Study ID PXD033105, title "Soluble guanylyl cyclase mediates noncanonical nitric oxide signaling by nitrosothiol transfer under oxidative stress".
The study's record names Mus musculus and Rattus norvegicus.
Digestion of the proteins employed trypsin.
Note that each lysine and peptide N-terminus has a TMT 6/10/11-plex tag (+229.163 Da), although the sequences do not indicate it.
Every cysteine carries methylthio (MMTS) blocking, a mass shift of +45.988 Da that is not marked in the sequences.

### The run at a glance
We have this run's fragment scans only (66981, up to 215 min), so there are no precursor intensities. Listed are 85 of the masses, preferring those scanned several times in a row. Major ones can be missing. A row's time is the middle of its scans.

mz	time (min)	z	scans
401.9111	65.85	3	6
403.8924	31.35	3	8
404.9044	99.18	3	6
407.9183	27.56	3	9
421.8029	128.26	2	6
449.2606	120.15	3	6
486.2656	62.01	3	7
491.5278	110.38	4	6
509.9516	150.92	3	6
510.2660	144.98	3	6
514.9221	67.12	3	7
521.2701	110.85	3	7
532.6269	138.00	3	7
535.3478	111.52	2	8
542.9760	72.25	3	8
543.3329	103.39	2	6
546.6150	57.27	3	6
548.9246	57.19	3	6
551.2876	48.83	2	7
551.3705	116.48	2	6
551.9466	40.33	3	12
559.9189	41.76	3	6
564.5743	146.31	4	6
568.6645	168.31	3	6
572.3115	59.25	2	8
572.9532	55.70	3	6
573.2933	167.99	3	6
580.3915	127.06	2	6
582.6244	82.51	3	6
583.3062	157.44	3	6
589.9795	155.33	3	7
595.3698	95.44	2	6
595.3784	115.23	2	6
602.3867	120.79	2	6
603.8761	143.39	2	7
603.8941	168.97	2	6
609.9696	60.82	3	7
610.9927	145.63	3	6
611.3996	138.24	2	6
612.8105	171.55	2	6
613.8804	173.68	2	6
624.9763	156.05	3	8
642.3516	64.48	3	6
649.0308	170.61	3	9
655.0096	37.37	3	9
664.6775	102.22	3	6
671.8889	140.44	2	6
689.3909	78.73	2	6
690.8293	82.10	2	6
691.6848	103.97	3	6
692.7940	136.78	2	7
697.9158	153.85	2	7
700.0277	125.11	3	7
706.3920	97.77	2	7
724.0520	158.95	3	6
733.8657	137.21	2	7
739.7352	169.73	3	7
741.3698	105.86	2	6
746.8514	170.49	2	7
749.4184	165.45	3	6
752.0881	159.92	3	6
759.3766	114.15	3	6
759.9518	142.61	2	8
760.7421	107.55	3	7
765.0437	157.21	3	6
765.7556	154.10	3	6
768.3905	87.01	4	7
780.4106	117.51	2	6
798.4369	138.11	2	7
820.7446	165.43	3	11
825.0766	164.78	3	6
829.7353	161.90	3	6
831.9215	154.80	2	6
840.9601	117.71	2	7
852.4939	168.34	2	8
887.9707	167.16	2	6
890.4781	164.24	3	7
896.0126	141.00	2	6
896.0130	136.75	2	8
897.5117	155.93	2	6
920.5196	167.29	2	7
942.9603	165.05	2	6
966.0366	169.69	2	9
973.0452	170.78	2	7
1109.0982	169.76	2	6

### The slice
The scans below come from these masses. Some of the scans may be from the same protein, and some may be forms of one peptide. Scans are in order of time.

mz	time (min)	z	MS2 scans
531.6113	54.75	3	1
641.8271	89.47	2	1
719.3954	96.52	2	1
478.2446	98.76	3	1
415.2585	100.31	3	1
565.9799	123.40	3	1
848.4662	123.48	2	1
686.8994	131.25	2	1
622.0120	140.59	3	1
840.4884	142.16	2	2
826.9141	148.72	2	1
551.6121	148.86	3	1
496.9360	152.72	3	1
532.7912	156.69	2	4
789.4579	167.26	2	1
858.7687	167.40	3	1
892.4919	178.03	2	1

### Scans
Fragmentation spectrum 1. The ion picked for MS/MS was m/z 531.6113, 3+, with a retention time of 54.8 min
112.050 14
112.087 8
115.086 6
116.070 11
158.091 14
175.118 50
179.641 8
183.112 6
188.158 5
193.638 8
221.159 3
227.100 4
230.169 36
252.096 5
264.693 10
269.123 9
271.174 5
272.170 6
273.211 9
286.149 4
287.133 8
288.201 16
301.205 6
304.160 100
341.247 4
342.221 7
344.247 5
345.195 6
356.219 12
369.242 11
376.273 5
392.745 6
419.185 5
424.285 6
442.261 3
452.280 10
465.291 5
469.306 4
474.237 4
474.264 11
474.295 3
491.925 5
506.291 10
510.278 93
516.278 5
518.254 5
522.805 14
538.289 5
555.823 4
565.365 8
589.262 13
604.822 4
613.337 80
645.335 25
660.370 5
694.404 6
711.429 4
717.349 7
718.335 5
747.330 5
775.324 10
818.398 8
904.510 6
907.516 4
Peak labels:
* 175.118 = y1 +R
* 304.160 = y2 +E
* 419.185 = y3 +D
* 518.254 = y4 +V
* 717.349 = y6 +AQ
* 818.398 = y7 +T
* 193.638 = b1²⁺ +R
* 474.264 = b6²⁺
* 538.289 = b7²⁺ +Q
* 645.335 = b9²⁺ +VD
* 158.091 = y1-NH3
* 286.149 = y2-H2O
* 287.133 = y2-NH3
* 469.306 = b2-CH4SO
* 516.278 = b2-NH3
* 711.429 = b4-CH4SO
* 510.278 = parent-CH4SO³⁺
* 112.087 = Imm-R-NH3
* 230.169 = cleaved tag
Hits: {"RM[Oxidation]IETAQVDER": "99%"}

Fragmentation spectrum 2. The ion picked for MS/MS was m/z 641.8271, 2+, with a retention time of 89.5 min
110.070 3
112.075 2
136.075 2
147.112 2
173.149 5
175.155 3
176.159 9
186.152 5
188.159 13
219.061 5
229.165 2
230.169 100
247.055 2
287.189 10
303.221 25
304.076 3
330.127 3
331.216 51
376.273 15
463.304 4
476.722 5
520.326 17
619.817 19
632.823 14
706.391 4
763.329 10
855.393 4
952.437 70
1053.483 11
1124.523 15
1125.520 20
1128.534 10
Peak labels:
* 376.273 = y1 +K
* 463.304 = y2 +S
* 520.326 = y3 +G
* 706.391 = y5 +GE
* 855.393 = y6 +C
* 952.437 = y7 +P
* 476.722 = y7²⁺
* 331.216 = b1 +T
* 763.329 = b5
* 303.221 = a1
* 632.823 = parent-H2O²⁺
* 219.061 = internal PC-CO
* 247.055 = internal PC
* 304.076 = internal PCG
* 230.169 = cleaved tag
Hits: {"TPCGEGSK": "99%"}

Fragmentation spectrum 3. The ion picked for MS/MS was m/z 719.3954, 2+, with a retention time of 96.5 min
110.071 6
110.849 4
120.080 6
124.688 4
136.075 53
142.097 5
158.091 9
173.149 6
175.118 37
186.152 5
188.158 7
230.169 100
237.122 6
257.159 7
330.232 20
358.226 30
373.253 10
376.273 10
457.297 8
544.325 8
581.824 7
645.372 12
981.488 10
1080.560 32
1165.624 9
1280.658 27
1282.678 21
Peak labels:
* 175.118 = y1 +R
* 373.253 = y3 +VV
* 981.488 = y8
* 1080.560 = y9 +V
* 358.226 = b1 +Q
* 457.297 = b2 +V
* 544.325 = b3 +S
* 645.372 = b4 +T
* 158.091 = y1-NH3
* 257.159 = y2-NH3
* 330.232 = a1
* 136.075 = Imm-Y
* 230.169 = cleaved tag
Hits: {"QVSTYQEVVR": "99%"}

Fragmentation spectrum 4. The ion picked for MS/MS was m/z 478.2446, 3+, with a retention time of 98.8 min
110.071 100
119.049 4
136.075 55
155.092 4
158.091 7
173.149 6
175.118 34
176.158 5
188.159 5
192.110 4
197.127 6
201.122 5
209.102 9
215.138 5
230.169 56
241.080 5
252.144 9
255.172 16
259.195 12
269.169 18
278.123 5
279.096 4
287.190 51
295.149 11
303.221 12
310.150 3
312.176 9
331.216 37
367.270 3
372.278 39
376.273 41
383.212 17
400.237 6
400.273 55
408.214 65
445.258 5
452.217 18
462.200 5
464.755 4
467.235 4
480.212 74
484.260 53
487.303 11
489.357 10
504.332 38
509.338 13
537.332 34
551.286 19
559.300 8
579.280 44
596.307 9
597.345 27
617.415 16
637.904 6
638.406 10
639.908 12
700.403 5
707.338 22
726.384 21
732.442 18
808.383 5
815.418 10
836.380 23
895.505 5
Peak labels:
* 175.118 = y1 +R
* 312.176 = y2 +H
* 383.212 = y3 +A
* 192.110 = y3²⁺
* 484.260 = y4 +T
* 597.345 = y5 +I
* 726.384 = y6 +E
* 331.216 = b1 +T
* 480.212 = b2 +C
* 579.280 = b3 +V
* 707.338 = b4 +Q
* 836.380 = b5 +E
* 158.091 = y1-NH3
* 295.149 = y2-NH3
* 467.235 = y4-NH3
* 462.200 = b2-H2O
* 303.221 = a1
* 452.217 = a2
* 551.286 = a3
* 808.383 = a5
* 197.127 = internal IT-H2O
* 209.102 = internal AH
* 215.138 = internal IT
* 310.150 = internal TAH
* 110.071 = Imm-H
* 230.169 = cleaved tag
Hits: {"TCVQEITAHR": "99%"}

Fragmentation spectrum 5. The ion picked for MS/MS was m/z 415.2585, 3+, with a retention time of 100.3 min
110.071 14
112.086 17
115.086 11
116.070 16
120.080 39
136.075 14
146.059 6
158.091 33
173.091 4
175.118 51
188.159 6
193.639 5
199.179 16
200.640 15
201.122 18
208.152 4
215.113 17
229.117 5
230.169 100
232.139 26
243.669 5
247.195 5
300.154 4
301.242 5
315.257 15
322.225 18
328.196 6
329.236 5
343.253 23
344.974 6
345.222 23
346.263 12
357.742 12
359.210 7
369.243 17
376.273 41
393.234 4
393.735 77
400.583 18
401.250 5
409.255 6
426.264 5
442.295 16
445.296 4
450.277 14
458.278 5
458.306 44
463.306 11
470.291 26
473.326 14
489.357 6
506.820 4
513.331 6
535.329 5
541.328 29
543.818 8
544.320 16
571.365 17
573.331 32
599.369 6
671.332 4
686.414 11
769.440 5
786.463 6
Peak labels:
* 175.118 = y1 +R
* 232.139 = y2 +G
* 345.222 = y3 +I
* 458.306 = y4 +L
* 573.331 = y5 +D
* 686.414 = y6 +I
* 193.639 = b1²⁺ +R
* 786.463 = b5
* 393.735 = b5²⁺
* 450.277 = b6²⁺ +L
* 506.820 = b7²⁺ +I
* 535.329 = b8²⁺ +G
* 158.091 = y1-NH3
* 215.113 = y2-NH3
* 328.196 = y3-NH3
* 470.291 = b2-NH3
* 541.328 = b3-NH3
* 769.440 = b5-NH3
* 409.255 = parent-H2O³⁺
* 173.091 = internal TA
* 201.122 = internal ID-CO
* 229.117 = internal ID
* 300.154 = internal AID
* 112.086 = Imm-R-NH3
* 230.169 = cleaved tag
Hits: {"RTAIDLIGR": "99%"}

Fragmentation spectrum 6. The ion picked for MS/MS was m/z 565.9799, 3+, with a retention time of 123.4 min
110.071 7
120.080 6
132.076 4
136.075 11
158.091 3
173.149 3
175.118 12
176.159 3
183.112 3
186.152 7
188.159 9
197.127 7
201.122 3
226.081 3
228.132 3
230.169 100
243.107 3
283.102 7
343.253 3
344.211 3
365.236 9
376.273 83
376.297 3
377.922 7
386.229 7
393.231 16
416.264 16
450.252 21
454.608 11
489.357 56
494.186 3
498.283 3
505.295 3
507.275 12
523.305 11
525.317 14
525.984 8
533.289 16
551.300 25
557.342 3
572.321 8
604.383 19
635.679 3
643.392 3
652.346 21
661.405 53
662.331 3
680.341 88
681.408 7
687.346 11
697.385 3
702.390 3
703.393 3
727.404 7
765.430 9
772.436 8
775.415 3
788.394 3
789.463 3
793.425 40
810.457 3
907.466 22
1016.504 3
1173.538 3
Peak labels:
* 376.273 = y1 +K
* 489.357 = y2 +L
* 604.383 = y3 +D
* 661.405 = y4 +G
* 789.463 = y5 +Q
* 652.346 = y10²⁺
* 393.231 = b1 +Y
* 450.252 = b2 +G
* 551.300 = b3 +T
* 680.341 = b4 +E
* 793.425 = b5 +L
* 907.466 = b6 +N
* 643.392 = y4-H2O
* 772.436 = y5-NH3
* 386.229 = y5-H2O²⁺
* 533.289 = b3-H2O
* 662.331 = b4-H2O
* 775.415 = b5-H2O
* 365.236 = a1
* 523.305 = a3
* 765.430 = a5
* 228.132 = internal LN
* 243.107 = internal NQ
* 136.075 = Imm-Y
* 230.169 = cleaved tag
Hits: {"YGTELNQGDLK": "99%"}

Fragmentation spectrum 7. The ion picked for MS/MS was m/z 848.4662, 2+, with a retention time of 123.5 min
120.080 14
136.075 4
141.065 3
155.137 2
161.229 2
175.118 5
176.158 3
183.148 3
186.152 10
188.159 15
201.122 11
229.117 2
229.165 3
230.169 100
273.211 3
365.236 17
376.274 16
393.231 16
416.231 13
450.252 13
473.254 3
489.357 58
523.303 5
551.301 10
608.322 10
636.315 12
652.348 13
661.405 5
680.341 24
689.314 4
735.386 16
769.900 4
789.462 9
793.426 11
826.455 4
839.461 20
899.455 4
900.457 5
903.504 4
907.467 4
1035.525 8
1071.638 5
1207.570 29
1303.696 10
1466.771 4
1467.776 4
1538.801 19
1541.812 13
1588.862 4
The same neutral mass as scan 6, at another charge and at about the same time. The peaks in common include that scan's b4, b5, b6, y1, y2, y4, y5 and y10²⁺.
Peak labels:
* 376.274 = y1 +K
* 489.357 = y2 +L
* 661.405 = y4 +GD
* 789.462 = y5 +Q
* 903.504 = y6 +N
* 1303.696 = y10
* 652.348 = y10²⁺
* 393.231 = b1 +Y
* 450.252 = b2 +G
* 551.301 = b3 +T
* 680.341 = b4 +E
* 793.426 = b5 +L
* 907.467 = b6 +N
* 1035.525 = b7 +Q
* 1207.570 = b9 +GD
* 365.236 = a1
* 523.303 = a3
* 839.461 = parent-H2O²⁺
* 201.122 = internal DL-CO
* 229.117 = internal DL
* 136.075 = Imm-Y
* 230.169 = cleaved tag
Hits: {"YGTELNQGDLK": "99%"}

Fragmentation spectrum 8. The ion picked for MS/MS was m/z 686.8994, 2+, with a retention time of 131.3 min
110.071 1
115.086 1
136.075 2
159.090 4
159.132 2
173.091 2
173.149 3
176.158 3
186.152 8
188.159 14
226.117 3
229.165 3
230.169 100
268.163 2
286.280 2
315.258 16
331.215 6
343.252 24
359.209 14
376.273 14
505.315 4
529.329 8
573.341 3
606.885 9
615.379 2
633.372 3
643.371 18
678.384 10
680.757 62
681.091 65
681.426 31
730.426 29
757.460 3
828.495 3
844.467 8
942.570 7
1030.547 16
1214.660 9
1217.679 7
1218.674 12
Peak labels:
* 376.273 = y1 +K
* 505.315 = y2 +E
* 633.372 = y3 +Q
* 730.426 = y4 +P
* 844.467 = y5 +N
* 1030.547 = y6 +W
* 343.252 = b1 +L
* 529.329 = b2 +W
* 643.371 = b3 +N
* 315.258 = a1
* 615.379 = a3
* 678.384 = parent-NH3²⁺
* 159.090 = Imm-W
* 230.169 = cleaved tag
Hits: {"LWNPQEK": "99%"}

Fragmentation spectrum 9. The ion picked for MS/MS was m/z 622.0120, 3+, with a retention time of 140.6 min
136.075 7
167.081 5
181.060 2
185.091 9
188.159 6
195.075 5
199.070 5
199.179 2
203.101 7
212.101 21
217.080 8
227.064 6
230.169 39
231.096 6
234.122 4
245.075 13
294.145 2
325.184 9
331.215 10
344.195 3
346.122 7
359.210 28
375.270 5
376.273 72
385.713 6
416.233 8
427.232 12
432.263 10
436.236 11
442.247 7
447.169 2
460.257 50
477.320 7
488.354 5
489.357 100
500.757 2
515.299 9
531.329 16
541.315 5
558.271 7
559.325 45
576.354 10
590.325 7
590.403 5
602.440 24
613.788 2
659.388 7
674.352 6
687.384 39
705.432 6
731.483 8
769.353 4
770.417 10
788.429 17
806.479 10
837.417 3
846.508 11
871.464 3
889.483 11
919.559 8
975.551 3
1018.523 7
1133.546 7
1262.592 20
Peak labels: nothing assigned
Hits: no peptide assigned

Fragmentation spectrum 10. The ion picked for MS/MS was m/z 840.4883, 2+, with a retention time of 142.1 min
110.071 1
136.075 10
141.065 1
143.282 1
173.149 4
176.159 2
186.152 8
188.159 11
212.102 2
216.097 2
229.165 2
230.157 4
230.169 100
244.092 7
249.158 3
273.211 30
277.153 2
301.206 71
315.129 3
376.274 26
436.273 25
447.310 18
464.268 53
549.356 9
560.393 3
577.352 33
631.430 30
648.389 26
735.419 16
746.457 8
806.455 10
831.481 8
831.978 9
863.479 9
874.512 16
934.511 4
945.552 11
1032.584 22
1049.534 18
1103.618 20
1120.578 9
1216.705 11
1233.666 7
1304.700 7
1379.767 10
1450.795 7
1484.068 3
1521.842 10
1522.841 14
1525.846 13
Peak labels:
* 376.274 = y1 +K
* 447.310 = y2 +A
* 560.393 = y3 +L
* 631.430 = y4 +A
* 746.457 = y5 +D
* 874.512 = y7 +GA
* 945.552 = y8 +A
* 1032.584 = y9 +S
* 1103.618 = y10 +A
* 1216.705 = y11 +I
* 1379.767 = y12 +Y
* 301.206 = b1 +A
* 464.268 = b2 +Y
* 577.352 = b3 +I
* 648.389 = b4 +A
* 735.419 = b5 +S
* 806.455 = b6 +A
* 863.479 = b7 +G
* 934.511 = b8 +A
* 1049.534 = b9 +D
* 1120.578 = b10 +A
* 1233.666 = b11 +L
* 1304.700 = b12 +A
* 273.211 = a1
* 436.273 = a2
* 549.356 = a3
* 831.481 = parent-H2O²⁺
* 831.978 = parent-NH3²⁺
* 216.097 = internal SAG
* 244.092 = internal GAD
* 249.158 = internal YI-CO
* 277.153 = internal YI
* 315.129 = internal AGAD
* 136.075 = Imm-Y
* 230.169 = cleaved tag
Hits: {"AYIASAGADALAK": "99%"}

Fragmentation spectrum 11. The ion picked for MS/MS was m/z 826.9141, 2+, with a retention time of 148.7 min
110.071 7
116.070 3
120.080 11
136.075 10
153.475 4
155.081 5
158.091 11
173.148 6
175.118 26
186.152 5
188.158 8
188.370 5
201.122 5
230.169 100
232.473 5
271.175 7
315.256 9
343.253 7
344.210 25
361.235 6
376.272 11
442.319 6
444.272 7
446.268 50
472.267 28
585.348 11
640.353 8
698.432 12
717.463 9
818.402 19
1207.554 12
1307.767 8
Peak labels:
* 175.118 = y1 +R
* 446.268 = y4 +GTI
* 344.210 = b1 +N
* 472.267 = b2 +Q
* 585.348 = b3 +L
* 698.432 = b4 +L
* 1207.554 = b9
* 158.091 = y1-NH3
* 271.175 = y2-NH3
* 444.272 = a2
* 818.402 = parent-NH3²⁺
* 201.122 = internal LS
* 230.169 = cleaved tag
Hits: {"NQLLSCSADGTIR": "99%"}

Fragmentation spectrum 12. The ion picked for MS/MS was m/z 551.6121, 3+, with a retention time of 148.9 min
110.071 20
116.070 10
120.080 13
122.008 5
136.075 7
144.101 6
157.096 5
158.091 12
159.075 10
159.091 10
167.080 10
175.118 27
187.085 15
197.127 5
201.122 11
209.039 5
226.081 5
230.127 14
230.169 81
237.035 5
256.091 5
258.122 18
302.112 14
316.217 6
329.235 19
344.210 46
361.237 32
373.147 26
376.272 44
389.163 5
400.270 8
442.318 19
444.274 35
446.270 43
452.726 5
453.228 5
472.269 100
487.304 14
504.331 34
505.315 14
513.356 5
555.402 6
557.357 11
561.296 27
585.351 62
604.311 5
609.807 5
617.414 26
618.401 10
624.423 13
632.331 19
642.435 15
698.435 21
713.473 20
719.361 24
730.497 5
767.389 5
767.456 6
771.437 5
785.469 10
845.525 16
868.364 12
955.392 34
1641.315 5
Same neutral mass as scan 11, at another charge and at about the same time. Recurring here: scan 11's b1, b2, b3, b4, y1 and y4.
Peak labels:
* 175.118 = y1 +R
* 446.270 = y4 +GTI
* 561.296 = y5 +D
* 632.331 = y6 +A
* 719.361 = y7 +S
* 868.364 = y8 +C
* 955.392 = y9 +S
* 344.210 = b1 +N
* 472.269 = b2 +Q
* 585.351 = b3 +L
* 698.435 = b4 +L
* 785.469 = b5 +S
* 158.091 = y1-NH3
* 767.456 = b5-H2O
* 316.217 = a1
* 444.274 = a2
* 557.357 = a3
* 159.075 = internal SA
* 201.122 = internal LS
* 209.039 = internal SC-CO
* 237.035 = internal SC
* 230.169 = cleaved tag
Hits: {"NQLLSCSADGTIR": "99%"}

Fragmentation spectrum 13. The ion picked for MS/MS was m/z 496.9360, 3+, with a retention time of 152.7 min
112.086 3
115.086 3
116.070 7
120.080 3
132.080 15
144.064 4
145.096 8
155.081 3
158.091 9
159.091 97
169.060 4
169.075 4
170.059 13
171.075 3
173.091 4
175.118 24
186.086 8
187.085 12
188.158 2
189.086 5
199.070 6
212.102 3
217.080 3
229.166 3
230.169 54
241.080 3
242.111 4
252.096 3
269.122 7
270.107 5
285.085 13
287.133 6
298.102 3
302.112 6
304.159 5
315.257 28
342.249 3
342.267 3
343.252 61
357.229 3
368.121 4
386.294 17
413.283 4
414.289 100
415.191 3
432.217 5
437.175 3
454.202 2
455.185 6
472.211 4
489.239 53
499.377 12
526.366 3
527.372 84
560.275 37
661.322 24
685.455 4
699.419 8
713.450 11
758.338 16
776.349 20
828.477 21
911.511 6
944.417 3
Peak labels:
* 175.118 = y1 +R
* 304.159 = y2 +E
* 432.217 = y3 +Q
* 489.239 = y4 +G
* 560.275 = y5 +A
* 661.322 = y6 +T
* 776.349 = y7 +D
* 343.252 = b1 +L
* 414.289 = b2 +A
* 527.372 = b3 +I
* 713.450 = b4 +W
* 828.477 = b5 +D
* 158.091 = y1-NH3
* 287.133 = y2-NH3
* 415.191 = y3-NH3
* 472.211 = y4-NH3
* 758.338 = y7-H2O
* 944.417 = y8-H2O
* 911.511 = b6-H2O
* 315.257 = a1
* 386.294 = a2
* 499.377 = a3
* 685.455 = a4
* 145.096 = internal TA-CO
* 155.081 = internal TA-H2O
* 173.091 = internal TA
* 186.086 = internal GQ
* 189.086 = internal DT-CO
* 199.070 = internal DT-H2O
* 217.080 = internal DT
* 302.112 = internal WD
* 112.086 = Imm-R-NH3
* 159.091 = Imm-W
* 230.169 = cleaved tag
Hits: {"LAIWDTAGQER": "99%"}

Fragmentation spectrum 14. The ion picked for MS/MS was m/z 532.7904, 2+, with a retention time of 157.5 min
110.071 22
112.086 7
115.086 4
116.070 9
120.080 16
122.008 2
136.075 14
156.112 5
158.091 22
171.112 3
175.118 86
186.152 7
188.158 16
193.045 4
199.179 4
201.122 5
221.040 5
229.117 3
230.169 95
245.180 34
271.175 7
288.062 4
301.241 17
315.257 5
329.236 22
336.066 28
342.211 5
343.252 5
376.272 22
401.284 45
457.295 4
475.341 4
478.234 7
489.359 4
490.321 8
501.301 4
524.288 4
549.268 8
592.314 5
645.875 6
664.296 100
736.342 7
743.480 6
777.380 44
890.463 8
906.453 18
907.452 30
Peak labels:
* 175.118 = y1 +R
* 401.284 = y3 +LI
* 736.342 = y6 +CAD
* 329.236 = b1 +V
* 478.234 = b2 +C
* 549.268 = b3 +A
* 664.296 = b4 +D
* 777.380 = b5 +L
* 890.463 = b6 +I
* 158.091 = y1-NH3
* 271.175 = y2-NH3
* 301.241 = a1
* 193.045 = internal CA-CO
* 201.122 = internal DL-CO
* 221.040 = internal CA
* 229.117 = internal DL
* 336.066 = internal CAD
* 112.086 = Imm-R-NH3
* 230.169 = cleaved tag
Hits: {"VCADLIR": "99%"}

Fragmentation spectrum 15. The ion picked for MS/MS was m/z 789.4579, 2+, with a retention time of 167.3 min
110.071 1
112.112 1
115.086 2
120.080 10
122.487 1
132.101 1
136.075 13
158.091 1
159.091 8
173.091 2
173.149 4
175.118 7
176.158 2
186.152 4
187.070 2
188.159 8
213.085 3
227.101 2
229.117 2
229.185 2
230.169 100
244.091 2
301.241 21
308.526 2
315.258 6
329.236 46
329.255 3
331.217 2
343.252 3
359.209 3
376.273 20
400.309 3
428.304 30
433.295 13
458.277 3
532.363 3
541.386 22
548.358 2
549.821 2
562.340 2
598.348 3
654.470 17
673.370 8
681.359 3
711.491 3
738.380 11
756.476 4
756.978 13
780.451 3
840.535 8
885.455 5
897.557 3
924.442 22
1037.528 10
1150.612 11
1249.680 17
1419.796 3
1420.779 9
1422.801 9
Peak labels:
* 376.273 = y1 +K
* 433.295 = y2 +G
* 532.363 = y3 +V
* 681.359 = y4 +C
* 738.380 = y5 +G
* 924.442 = y7 +GE
* 1037.528 = y8 +L
* 1150.612 = y9 +L
* 1249.680 = y10 +V
* 329.236 = b1 +V
* 428.304 = b2 +V
* 541.386 = b3 +L
* 654.470 = b4 +L
* 711.491 = b5 +G
* 840.535 = b6 +E
* 897.557 = b7 +G
* 301.241 = a1
* 400.309 = a2
* 780.451 = parent-H2O²⁺
* 187.070 = internal GE
* 244.091 = internal GEG
* 230.169 = cleaved tag
Hits: {"VVLLGEGCVGK": "99%"}

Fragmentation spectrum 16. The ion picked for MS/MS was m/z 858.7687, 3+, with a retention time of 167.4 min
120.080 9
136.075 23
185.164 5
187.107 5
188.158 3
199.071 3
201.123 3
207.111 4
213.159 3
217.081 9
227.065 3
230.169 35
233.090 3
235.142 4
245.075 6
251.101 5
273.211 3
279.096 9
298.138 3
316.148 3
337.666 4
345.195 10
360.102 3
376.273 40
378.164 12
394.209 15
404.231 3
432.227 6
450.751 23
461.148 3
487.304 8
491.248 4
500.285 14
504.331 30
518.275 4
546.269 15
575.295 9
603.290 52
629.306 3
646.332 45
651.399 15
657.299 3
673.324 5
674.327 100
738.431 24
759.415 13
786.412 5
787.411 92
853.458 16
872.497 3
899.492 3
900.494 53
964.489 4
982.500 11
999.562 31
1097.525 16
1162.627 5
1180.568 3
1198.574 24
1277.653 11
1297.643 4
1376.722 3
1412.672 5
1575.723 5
Peak labels:
* 376.273 = y1 +K
* 504.331 = y2 +Q
* 651.399 = y3 +F
* 738.431 = y4 +S
* 853.458 = y5 +D
* 982.500 = y6 +E
* 1097.525 = y7 +D
* 1198.574 = y8 +T
* 1297.643 = y9 +V
* 1412.672 = y10 +D
* 1575.723 = y11 +Y
* 345.195 = b1 +D
* 432.227 = b2 +S
* 546.269 = b3 +N
* 603.290 = b4 +G
* 674.327 = b5 +A
* 787.411 = b6 +I
* 900.494 = b7 +L
* 999.562 = b8 +V
* 1162.627 = b9 +Y
* 1277.653 = b10 +D
* 1376.722 = b11 +V
* 487.304 = y2-NH3
* 964.489 = y6-H2O
* 1180.568 = y8-H2O
* 657.299 = b5-NH3
* 404.231 = a2
* 518.275 = a3
* 575.295 = a4
* 646.332 = a5
* 759.415 = a6
* 872.497 = a7
* 185.164 = internal LV-CO
* 199.071 = internal TD-H2O
* 201.123 = internal VT
* 213.159 = internal LV
* 217.081 = internal TD
* 227.065 = internal DE-H2O
* 245.075 = internal DE
* 251.101 = internal YD-CO
* 279.096 = internal YD
* 298.138 = internal DVT-H2O
* 316.148 = internal DVT
* 360.102 = internal DED
* 378.164 = internal VYD
* 461.148 = internal TDED
* 491.248 = internal LVYD
* 120.080 = Imm-F
* 136.075 = Imm-Y
* 230.169 = cleaved tag
Hits: {"DSNGAILVYDVTDEDSFQK": "99%"}

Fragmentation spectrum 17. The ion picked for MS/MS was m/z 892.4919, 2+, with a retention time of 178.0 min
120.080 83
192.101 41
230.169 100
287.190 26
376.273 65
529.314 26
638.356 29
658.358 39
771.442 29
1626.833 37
Peak labels:
* 376.273 = y1 +K
* 638.356 = y3 +LC
* 287.190 = b1 +G
* 529.314 = b3 +IE
* 658.358 = b4 +E
* 771.442 = b5 +L
* 120.080 = Imm-F
* 230.169 = cleaved tag
Hits: {"GIEELFLDLCK": "90%"}

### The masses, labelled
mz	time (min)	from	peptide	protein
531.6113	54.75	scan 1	RM[Oxidation]IETAQVDER	Rab21
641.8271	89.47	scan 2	TPCGEGSK	Rps20
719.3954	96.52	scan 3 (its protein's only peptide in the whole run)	QVSTYQEVVR	Sgce (rests on one peptide)
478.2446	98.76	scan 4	TCVQEITAHR	Strn3 (or a close relative)
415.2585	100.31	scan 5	RTAIDLIGR	Wdr7
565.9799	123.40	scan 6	YGTELNQGDLK	Strn3
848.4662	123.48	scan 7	YGTELNQGDLK	Strn3
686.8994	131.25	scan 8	LWNPQEK	Strn3
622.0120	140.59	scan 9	unlabelled	-
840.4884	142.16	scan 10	AYIASAGADALAK	Strn3
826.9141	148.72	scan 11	NQLLSCSADGTIR	Strn3
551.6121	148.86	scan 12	NQLLSCSADGTIR	Strn3
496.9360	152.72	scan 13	LAIWDTAGQER	Rab21 (or a close relative)
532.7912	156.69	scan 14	VCADLIR	Rps20
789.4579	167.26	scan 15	VVLLGEGCVGK	Rab21
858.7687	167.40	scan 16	DSNGAILVYDVTDEDSFQK	Rab21
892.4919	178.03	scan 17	GIEELFLDLCK	Rab21

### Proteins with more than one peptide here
- Scans 1, 13, 15, 16 and 17: 5 peptides of Ras-related protein Rab-21 (Rab21, Q6AXT5, Rattus norvegicus). These scans cover residues 20-30, 68-78, 89-107 and 166-187 of its 223 residues. 1 of the peptides could also come from a close relative.
- Scans 2 and 14: 2 peptides of Small ribosomal subunit protein uS10 (Rps20, P60868, Rattus norvegicus). These scans cover residues 35-41 and 68-75 of its 119 residues.
- Scans 4, 6, 7, 8, 10, 11 and 12: 5 peptides of Striatin-3 (Strn3, P58405, Rattus norvegicus). These scans cover residues 136-146, 596-615, 753-762 and 779-791 of its 794 residues. 1 of the peptides could also come from a close relative.